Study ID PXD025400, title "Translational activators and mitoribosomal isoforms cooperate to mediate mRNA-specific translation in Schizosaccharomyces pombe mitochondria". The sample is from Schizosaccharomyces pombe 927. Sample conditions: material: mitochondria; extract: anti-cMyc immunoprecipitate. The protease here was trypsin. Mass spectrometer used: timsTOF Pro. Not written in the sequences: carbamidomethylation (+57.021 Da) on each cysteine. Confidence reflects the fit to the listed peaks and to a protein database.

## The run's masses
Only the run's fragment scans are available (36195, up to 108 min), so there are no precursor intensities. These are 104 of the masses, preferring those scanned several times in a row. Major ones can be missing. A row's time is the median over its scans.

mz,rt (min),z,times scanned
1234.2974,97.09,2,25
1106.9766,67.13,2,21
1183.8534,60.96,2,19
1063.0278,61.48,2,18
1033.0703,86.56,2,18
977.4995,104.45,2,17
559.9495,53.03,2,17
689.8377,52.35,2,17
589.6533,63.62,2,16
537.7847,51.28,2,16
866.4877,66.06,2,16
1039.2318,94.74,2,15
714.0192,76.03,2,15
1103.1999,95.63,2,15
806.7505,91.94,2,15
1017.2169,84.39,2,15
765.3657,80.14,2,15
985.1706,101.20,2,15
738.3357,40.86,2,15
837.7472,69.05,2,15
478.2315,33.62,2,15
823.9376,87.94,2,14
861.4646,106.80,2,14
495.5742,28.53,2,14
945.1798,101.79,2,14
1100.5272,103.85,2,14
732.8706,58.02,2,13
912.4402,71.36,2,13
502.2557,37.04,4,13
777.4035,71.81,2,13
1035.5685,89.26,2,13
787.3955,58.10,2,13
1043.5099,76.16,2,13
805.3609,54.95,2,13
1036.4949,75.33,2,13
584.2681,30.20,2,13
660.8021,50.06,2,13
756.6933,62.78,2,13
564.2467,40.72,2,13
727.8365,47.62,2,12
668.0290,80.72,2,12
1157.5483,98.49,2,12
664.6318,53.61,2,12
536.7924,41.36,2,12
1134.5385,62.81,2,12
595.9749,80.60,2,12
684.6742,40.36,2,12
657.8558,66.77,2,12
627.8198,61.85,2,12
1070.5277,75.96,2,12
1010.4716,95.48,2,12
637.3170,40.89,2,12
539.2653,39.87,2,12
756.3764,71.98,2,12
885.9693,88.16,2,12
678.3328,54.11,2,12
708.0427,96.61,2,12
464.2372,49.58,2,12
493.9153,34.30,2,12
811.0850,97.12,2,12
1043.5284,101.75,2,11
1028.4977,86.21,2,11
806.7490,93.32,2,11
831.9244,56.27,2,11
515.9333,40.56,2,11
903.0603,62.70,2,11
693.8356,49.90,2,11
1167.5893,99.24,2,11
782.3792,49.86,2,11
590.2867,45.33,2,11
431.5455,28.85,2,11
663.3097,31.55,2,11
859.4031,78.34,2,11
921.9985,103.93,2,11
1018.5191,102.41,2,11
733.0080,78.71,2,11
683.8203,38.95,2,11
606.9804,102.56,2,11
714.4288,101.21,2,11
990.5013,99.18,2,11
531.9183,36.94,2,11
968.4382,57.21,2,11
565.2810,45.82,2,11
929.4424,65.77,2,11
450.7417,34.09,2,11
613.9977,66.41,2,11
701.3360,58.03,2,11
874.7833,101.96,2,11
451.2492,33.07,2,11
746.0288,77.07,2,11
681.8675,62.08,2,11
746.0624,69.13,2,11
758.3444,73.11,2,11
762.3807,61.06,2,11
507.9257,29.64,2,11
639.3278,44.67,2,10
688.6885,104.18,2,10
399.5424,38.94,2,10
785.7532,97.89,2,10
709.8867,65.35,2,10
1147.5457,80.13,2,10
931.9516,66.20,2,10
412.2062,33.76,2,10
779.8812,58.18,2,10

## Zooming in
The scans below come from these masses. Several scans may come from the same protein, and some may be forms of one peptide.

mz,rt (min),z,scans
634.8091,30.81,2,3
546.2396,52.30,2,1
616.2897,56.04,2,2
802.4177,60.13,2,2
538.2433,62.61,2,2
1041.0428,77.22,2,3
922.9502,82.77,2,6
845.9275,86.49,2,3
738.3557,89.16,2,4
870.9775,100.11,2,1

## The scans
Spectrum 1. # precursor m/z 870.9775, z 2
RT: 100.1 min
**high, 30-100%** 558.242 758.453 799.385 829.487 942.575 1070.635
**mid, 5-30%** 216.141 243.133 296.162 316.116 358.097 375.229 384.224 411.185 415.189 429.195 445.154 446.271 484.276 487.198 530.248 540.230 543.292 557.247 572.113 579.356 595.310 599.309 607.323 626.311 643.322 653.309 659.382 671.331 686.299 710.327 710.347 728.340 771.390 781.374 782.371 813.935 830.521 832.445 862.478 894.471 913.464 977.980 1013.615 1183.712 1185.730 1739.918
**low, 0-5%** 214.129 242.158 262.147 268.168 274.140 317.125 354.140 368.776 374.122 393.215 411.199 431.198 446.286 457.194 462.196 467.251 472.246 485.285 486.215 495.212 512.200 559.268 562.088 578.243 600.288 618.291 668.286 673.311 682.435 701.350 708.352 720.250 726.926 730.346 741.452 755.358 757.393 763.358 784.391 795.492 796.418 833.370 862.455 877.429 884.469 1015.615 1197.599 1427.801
Assignments: 262.147 -> y2 +SR, 375.229 -> y3 +L, 446.271 -> y4 +A, 659.382 -> y6 +NV, 758.453 -> y7 +V, 829.487 -> y8 +A, 942.575 -> y9 +I, 1013.615 -> y10 +A, 1070.635 -> y11 +G, 1183.712 -> y12 +L, 1427.801 -> y14 +DE, 243.133 -> b2 +EL, 429.195 -> b4 +AD, 558.242 -> b5 +E, 671.331 -> b6 +L, 728.340 -> b7 +G, 799.385 -> b8 +A, 296.162 -> b3-H2O, 411.185 -> b4-H2O, 540.230 -> b5-H2O, 653.309 -> b6-H2O, 710.327 -> b7-H2O, 781.374 -> b8-H2O, 894.471 -> b9-H2O, 530.248 -> a5, 771.390 -> a8, 862.455 -> precursor-NH3^2+, 316.116 -> internal-ADE, 384.224 -> internal-AVNV
Sequence: ELADELGAIAVNVALSR
Probability correct: 0.99
Protein: Mitochondrial import inner membrane translocase subunit tim54 (tim54, O94624)

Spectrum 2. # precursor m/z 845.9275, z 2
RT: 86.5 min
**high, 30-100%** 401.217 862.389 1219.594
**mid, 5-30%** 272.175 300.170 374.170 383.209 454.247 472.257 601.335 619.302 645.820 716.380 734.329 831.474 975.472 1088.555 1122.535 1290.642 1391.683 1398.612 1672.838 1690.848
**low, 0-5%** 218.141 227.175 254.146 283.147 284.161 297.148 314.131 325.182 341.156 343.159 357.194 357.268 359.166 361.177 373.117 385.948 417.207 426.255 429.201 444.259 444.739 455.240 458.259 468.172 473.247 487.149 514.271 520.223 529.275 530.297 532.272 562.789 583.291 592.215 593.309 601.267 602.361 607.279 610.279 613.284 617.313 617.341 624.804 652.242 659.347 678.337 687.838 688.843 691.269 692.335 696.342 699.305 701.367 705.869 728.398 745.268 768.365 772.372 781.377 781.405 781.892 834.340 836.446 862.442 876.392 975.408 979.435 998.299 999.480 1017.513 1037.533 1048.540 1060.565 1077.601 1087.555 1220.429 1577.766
Assignments: 532.272 -> y4, 619.302 -> y5 +S, 734.329 -> y6 +D, 862.389 -> y7 +Q, 975.472 -> y8 +L, 1122.535 -> y9 +F, 1219.594 -> y10 +P, 1290.642 -> y11 +A, 645.820 -> y11^2+, 1391.683 -> y12 +T, 696.342 -> y12^2+, 1577.766 -> y13 +W, 300.170 -> b2 +IW, 401.217 -> b3 +T, 472.257 -> b4 +A, 716.380 -> b6 +PF, 687.838 -> y12-NH3^2+, 383.209 -> b3-H2O, 454.247 -> b4-H2O, 272.175 -> a2, 444.259 -> a4, 1690.848 -> precursor
Sequence: IWTAPFLQDSDEIR
Probability correct: 0.99
Protein: Mitochondrial import inner membrane translocase subunit tim54 (tim54, O94624)

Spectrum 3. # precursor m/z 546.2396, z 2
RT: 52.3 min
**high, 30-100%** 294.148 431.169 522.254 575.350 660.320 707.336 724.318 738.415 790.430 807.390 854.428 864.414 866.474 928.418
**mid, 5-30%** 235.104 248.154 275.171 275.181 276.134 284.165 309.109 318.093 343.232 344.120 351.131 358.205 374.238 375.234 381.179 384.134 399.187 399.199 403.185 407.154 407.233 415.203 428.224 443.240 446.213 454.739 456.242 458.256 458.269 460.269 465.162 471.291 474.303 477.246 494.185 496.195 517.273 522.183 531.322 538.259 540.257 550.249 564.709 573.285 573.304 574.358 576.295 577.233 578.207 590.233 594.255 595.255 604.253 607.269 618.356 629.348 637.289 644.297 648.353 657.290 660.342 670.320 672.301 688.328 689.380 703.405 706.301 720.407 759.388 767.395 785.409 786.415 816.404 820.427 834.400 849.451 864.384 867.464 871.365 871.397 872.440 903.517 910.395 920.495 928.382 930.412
Assignments: 294.148 -> y2 +M[Oxidation]K, 407.233 -> y3 +I, 522.254 -> y4 +D, 637.289 -> y5 +D, 724.318 -> y6 +S, 871.397 -> y7 +F, 928.418 -> y8 +G, 573.285 -> y5-CH4SO, 660.320 -> y6-CH4SO, 706.301 -> y6-H2O, 807.390 -> y7-CH4SO, 864.414 -> y8-CH4SO, 910.395 -> y8-H2O
Sequence: YGFSDDIM[Oxidation]K
Probability correct: 0.99
Protein: Mitochondrial import inner membrane translocase subunit tim54 (tim54, O94624)

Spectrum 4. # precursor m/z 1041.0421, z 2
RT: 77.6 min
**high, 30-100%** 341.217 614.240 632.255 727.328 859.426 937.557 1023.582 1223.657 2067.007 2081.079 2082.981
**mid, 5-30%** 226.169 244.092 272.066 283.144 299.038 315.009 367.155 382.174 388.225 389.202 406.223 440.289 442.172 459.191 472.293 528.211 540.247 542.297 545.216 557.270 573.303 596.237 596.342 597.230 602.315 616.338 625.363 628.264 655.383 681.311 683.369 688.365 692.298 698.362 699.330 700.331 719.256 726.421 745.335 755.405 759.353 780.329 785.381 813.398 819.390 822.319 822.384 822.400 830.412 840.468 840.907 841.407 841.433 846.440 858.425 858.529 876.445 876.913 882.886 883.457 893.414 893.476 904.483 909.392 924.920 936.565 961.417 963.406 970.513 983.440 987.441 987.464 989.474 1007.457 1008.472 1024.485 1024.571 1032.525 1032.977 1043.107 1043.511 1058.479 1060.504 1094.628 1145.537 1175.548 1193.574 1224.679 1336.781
Assignments: 341.217 -> y3 +PPK, 440.289 -> y4 +V, 625.363 -> y6 +GQ, 726.421 -> y7 +T, 936.565 -> y9 +PL, 1023.582 -> y10 +S, 1094.628 -> y11 +A, 1223.657 -> y12 +E, 244.092 -> b2 +NE, 545.216 -> b5 +VDS, 632.255 -> b6 +S, 745.335 -> b7 +L, 858.425 -> b8 +I, 987.464 -> b9 +E, 1058.479 -> b10 +A, 1145.537 -> b11 +S, 614.240 -> b6-H2O, 727.328 -> b7-H2O, 841.407 -> b8-NH3, 1032.525 -> precursor-NH3^2+, 2081.079 -> precursor, 596.342 -> internal-PLTGQV
Sequence: NEVDSSLIEASPLTGQVPPK
Probability correct: 0.99
Protein: Mitochondrial import inner membrane translocase subunit tim54 (tim54, O94624)

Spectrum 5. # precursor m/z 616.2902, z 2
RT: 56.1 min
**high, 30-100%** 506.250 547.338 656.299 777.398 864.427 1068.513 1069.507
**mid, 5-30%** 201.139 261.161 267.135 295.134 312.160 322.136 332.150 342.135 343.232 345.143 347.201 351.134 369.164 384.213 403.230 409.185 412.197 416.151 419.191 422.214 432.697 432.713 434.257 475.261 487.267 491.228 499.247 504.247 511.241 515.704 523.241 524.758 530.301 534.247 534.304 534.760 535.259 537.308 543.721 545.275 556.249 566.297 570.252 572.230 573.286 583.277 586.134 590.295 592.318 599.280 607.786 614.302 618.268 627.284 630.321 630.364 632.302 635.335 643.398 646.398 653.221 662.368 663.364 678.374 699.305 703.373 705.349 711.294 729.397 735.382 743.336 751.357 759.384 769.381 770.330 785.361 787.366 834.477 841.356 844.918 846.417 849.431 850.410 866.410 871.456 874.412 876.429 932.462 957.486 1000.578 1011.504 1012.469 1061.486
Relative to scan 3, this peptide measures about 140.10 Da heavier. Moved by the same mass: scan 3's y2 to 434.257 (y3 here), y3 to 547.338 (y4 here), y4 to 662.368 (y5 here), y5 to 777.398 (y6 here), y6 to 864.427 (y7 here).
Assignments: 434.257 -> y3 +MKR, 547.338 -> y4 +I, 662.368 -> y5 +D, 777.398 -> y6 +D, 864.427 -> y7 +S, 432.713 -> y7^2+, 1011.504 -> y8 +F, 506.250 -> y8^2+, 1068.513 -> y9 +G, 534.760 -> y9^2+, 759.384 -> y6-H2O, 846.417 -> y7-H2O, 607.786 -> precursor-NH3^2+
Sequence: YGFSDDIMKR
Probability correct: 0.99
Protein: Mitochondrial import inner membrane translocase subunit tim54 (tim54, O94624)

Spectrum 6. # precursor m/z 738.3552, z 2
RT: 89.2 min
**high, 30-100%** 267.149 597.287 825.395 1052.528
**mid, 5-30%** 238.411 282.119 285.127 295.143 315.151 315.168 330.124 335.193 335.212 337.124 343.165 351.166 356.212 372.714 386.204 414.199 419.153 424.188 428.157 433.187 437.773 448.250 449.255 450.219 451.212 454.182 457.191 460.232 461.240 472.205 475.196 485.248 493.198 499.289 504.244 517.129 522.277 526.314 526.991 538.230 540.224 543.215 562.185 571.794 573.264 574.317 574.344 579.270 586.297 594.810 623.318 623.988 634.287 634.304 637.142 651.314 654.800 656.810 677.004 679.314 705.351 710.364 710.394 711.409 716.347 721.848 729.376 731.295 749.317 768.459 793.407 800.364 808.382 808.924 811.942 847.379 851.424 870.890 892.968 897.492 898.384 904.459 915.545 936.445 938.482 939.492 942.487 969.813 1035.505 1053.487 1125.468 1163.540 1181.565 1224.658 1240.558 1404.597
Assignments: 335.193 -> y3 +STK, 450.219 -> y4 +D, 597.287 -> y5 +F, 710.364 -> y6 +I, 825.395 -> y7 +D, 938.482 -> y8 +I, 1052.528 -> y9 +N, 1181.565 -> y10 +E, 295.143 -> b2 +FF, 424.188 -> b3 +E, 538.230 -> b4 +N, 651.314 -> b5 +I, 433.187 -> y4-NH3, 579.270 -> y5-H2O, 808.382 -> y7-NH3, 1035.505 -> y9-NH3, 634.287 -> b5-NH3, 749.317 -> b6-NH3, 267.149 -> a2, 623.318 -> a5, 472.205 -> internal-ENID, 504.244 -> internal-FENI
Sequence: FFENIDIFDSTK
Probability correct: 0.99
Protein: Mitochondrial import inner membrane translocase subunit tim54 (tim54, O94624)

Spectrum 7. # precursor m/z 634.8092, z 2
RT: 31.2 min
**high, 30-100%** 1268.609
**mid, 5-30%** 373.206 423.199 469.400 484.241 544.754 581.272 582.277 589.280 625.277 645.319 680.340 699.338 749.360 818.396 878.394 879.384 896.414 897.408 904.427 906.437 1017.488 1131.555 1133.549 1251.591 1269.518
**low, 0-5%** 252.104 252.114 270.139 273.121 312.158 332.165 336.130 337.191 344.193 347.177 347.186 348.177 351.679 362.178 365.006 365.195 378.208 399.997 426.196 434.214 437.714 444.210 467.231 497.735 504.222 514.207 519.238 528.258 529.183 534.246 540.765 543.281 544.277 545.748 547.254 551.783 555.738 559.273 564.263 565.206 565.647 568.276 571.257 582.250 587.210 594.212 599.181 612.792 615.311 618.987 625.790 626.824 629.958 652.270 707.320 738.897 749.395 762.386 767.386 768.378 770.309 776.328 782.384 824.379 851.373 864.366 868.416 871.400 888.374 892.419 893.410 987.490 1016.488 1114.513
Assignments: 373.206 -> y3 +PEK, 589.280 -> y5 +SE, 904.427 -> y8 +SEV, 1131.555 -> y10 +NI, 252.104 -> b2 +HN, 365.195 -> b3 +I, 581.272 -> b5 +SE, 680.340 -> b6 +V, 896.414 -> b8 +SE, 484.241 -> y4-H2O, 444.210 -> y8-NH3^2+, 1114.513 -> y10-NH3, 347.186 -> b3-H2O, 434.214 -> b4-H2O, 332.165 -> b6-NH3^2+, 749.360 -> b7-H2O, 878.394 -> b8-H2O, 879.384 -> b8-NH3, 868.416 -> a8, 1268.609 -> precursor
Sequence: HNISEVSEPEK
Probability correct: 0.99
Protein: Mitochondrial import inner membrane translocase subunit tim54 (tim54, O94624)

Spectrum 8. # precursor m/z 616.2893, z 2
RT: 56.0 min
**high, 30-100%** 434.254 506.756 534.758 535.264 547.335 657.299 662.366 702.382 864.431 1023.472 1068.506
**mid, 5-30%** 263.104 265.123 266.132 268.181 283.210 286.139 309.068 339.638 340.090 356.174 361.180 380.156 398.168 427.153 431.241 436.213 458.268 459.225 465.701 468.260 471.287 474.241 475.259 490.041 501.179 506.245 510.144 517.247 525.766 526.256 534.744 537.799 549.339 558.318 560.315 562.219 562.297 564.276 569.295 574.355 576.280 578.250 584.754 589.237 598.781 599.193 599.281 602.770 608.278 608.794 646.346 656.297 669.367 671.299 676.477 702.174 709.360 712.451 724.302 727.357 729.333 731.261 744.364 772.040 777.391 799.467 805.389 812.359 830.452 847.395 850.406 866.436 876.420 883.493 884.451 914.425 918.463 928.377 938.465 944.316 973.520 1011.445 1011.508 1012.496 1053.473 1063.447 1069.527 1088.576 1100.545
The same precursor as scan 5 and at about the same time. The peaks in common include that scan's y4, y5, y6, y7, y8, y8^2+, y9 and y9^2+.
Assignments: 434.254 -> y3 +MKR, 547.335 -> y4 +I, 662.366 -> y5 +D, 777.391 -> y6 +D, 864.431 -> y7 +S, 1011.508 -> y8 +F, 506.245 -> y8^2+, 1068.506 -> y9 +G, 534.758 -> y9^2+, 847.395 -> y7-NH3, 526.256 -> y9-NH3^2+, 535.264 -> y9^2+ iso1
Sequence: YGFSDDIMKR
Probability correct: 0.99
Protein: Mitochondrial import inner membrane translocase subunit tim54 (tim54, O94624)

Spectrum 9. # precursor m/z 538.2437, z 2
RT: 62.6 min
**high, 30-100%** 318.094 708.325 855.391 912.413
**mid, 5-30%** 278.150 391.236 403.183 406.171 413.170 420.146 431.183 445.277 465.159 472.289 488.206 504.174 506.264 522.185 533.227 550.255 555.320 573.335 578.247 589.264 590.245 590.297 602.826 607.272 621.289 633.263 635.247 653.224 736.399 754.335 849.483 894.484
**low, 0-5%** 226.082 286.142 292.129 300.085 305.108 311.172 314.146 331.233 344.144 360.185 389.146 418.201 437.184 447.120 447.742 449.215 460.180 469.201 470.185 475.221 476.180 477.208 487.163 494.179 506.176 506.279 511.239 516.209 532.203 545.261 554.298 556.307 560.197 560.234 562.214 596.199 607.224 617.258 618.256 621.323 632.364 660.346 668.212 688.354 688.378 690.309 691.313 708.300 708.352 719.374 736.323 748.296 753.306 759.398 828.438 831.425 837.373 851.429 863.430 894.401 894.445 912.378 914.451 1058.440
Relative to scan 3, this peptide measures about 15.99 Da lighter. Moved by the same mass: scan 3's y2 to 278.150, y3 to 391.236, y4 to 506.264, y5 to 621.289, y6 to 708.325.
Assignments: 278.150 -> y2 +MK, 391.236 -> y3 +I, 506.264 -> y4 +D, 621.289 -> y5 +D, 708.325 -> y6 +S, 855.391 -> y7 +F, 912.413 -> y8 +G, 690.309 -> y6-H2O, 837.373 -> y7-H2O, 894.401 -> y8-H2O, 437.184 -> b4-H2O, 292.129 -> internal-GFS, 300.085 -> internal-SDD-H2O, 318.094 -> internal-SDD, 344.144 -> internal-DDI, 465.159 -> internal-FSDD
Sequence: YGFSDDIMK
Probability correct: 0.99
Protein: Mitochondrial import inner membrane translocase subunit tim54 (tim54, O94624)

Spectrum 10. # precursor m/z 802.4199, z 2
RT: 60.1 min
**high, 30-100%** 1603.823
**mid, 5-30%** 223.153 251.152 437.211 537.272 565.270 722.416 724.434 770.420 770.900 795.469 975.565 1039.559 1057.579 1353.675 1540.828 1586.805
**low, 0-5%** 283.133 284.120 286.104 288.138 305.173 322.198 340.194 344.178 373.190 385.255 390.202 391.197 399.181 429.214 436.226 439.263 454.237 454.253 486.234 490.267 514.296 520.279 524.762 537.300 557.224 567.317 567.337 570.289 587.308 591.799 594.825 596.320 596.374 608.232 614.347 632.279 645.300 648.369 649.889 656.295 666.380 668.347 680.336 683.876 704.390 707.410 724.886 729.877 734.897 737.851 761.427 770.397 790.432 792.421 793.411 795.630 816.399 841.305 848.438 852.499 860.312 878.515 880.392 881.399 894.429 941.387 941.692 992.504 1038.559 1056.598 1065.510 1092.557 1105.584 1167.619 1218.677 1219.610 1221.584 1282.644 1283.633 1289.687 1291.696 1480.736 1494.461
Assignments: 385.255 -> y3 +LPR, 514.296 -> y4 +E, 724.434 -> y6 +PL, 795.469 -> y7 +A, 1039.559 -> y9 +PM[Oxidation], 520.279 -> y9^2+, 1167.619 -> y10 +Q, 1282.644 -> y11 +D, 1353.675 -> y12 +A, 251.152 -> b2 +HL, 437.211 -> b4 +AD, 565.270 -> b5 +Q, 880.392 -> b8 +PM[Oxidation]A, 707.410 -> y6-NH3, 975.565 -> y9-CH4SO, 1289.687 -> y12-CH4SO, 668.347 -> y12-H2O^2+, 724.886 -> y13-H2O^2+, 645.300 -> b6-NH3, 816.399 -> b8-CH4SO, 223.153 -> a2, 537.272 -> a5, 770.420 -> precursor-CH4SO^2+, 793.411 -> precursor-H2O^2+, 1603.823 -> precursor, 429.214 -> internal-M[Oxidation]APL
Sequence: HLADQPM[Oxidation]APLELPR
Probability correct: 0.99
Protein: Mitochondrial import inner membrane translocase subunit tim54 (tim54, O94624)

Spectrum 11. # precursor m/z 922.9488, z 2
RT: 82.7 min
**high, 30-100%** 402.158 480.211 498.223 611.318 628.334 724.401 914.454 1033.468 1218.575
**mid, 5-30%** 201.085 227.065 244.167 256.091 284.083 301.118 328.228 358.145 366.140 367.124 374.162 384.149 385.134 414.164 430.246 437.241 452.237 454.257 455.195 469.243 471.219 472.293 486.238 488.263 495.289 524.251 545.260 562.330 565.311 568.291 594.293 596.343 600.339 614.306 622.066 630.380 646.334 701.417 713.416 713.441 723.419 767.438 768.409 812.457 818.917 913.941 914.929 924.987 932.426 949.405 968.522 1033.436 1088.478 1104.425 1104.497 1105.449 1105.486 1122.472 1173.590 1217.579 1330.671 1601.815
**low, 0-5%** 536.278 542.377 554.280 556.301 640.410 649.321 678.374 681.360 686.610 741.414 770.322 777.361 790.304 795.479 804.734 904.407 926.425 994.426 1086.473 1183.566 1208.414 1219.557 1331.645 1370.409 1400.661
Assignments: 244.167 -> y2 +PK, 430.246 -> y3 +W, 646.334 -> y5 +TD, 904.407 -> y7 +EE, 1033.436 -> y8 +E, 1104.497 -> y9 +A, 1217.579 -> y10 +L, 1330.671 -> y11 +L, 1601.815 -> y14 +GTL, 301.118 -> b3 +QDG, 402.158 -> b4 +T, 628.334 -> b6 +LL, 741.414 -> b7 +L, 812.457 -> b8 +A, 1086.473 -> y9-H2O, 227.065 -> b2-NH3, 284.083 -> b3-NH3, 384.149 -> b4-H2O, 385.134 -> b4-NH3, 498.223 -> b5-NH3, 611.318 -> b6-NH3, 723.419 -> b7-H2O, 724.401 -> b7-NH3, 600.339 -> a6, 913.941 -> precursor-H2O^2+, 914.454 -> precursor-NH3^2+
Sequence: QDGTLLLAEEETDWPK
Probability correct: 0.99
Protein: Mitochondrial import inner membrane translocase subunit tim54 (tim54, O94624)

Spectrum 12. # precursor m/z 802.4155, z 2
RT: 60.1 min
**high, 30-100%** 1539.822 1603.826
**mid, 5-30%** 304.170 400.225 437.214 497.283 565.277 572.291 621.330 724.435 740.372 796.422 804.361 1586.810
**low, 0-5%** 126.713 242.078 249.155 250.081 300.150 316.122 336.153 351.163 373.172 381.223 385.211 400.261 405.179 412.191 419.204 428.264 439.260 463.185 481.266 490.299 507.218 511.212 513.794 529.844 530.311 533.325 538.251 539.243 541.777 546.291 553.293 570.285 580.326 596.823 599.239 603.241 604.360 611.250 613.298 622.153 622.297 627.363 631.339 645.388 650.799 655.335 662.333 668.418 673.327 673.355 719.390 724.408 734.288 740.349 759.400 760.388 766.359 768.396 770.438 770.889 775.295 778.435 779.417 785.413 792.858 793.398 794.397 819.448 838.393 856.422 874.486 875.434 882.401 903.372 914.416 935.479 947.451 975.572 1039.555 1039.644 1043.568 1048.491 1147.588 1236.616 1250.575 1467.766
The same precursor as scan 10 and at about the same time. Shared peaks include scan 10's b4, b5, y6 and y9.
Assignments: 724.435 -> y6, 1039.555 -> y9 +PM[Oxidation]A, 437.214 -> b4, 565.277 -> b5 +Q, 662.333 -> b6 +P, 405.179 -> b7^2+ +M[Oxidation], 778.435 -> y7-NH3, 419.204 -> b4-H2O, 793.398 -> precursor-H2O^2+, 1603.826 -> precursor
Sequence: HLADQPM[Oxidation]APLELPR
Probability correct: 0.90
Protein: Mitochondrial import inner membrane translocase subunit tim54 (tim54, O94624)

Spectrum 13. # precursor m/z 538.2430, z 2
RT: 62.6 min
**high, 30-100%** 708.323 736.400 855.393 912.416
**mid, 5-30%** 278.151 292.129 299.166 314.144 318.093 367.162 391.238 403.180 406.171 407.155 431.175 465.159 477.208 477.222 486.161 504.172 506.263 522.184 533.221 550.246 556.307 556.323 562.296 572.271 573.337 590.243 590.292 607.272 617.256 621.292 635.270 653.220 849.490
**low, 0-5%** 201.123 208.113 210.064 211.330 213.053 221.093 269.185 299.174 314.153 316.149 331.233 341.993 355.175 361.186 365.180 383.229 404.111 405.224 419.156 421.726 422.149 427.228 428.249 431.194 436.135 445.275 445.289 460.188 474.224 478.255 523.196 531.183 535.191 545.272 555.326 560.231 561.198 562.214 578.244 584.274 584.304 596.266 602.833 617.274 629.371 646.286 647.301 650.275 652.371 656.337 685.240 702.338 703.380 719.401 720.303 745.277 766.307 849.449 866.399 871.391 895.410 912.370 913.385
Same precursor as scan 9 and at about the same time. Shared peaks include that scan's y2, y3, y4, y5, y6, y7 and y8.
Assignments: 278.151 -> y2 +MK, 391.238 -> y3 +I, 506.263 -> y4 +D, 621.292 -> y5 +D, 708.323 -> y6 +S, 855.393 -> y7 +F, 912.416 -> y8 +G, 221.093 -> b2 +YG, 685.240 -> b6, 292.129 -> internal-GFS, 318.093 -> internal-SDD, 407.155 -> internal-GFSD, 431.175 -> internal-SDDI
Sequence: YGFSDDIMK
Probability correct: 0.99
Protein: Mitochondrial import inner membrane translocase subunit tim54 (tim54, O94624)

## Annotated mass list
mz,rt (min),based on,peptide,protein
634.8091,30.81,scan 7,HNISEVSEPEK,tim54
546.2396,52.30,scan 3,YGFSDDIM[Oxidation]K,tim54
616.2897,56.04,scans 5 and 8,YGFSDDIMKR,tim54
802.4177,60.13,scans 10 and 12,HLADQPM[Oxidation]APLELPR,tim54
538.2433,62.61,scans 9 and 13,YGFSDDIMK,tim54
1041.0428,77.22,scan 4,NEVDSSLIEASPLTGQVPPK,tim54
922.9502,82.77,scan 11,QDGTLLLAEEETDWPK,tim54
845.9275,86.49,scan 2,IWTAPFLQDSDEIR,tim54
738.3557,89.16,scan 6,FFENIDIFDSTK,tim54
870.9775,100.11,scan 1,ELADELGAIAVNVALSR,tim54

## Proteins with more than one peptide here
- Scans 1, 2, 3, 4, 5, 6, 7, 8, 9, 10, 11, 12 and 13: 9 peptides of Mitochondrial import inner membrane translocase subunit tim54 (tim54, O94624). These scans cover residues 48-61, 121-131, 163-172, 214-233, 264-280, 288-303 and 315-340 of its 347 residues.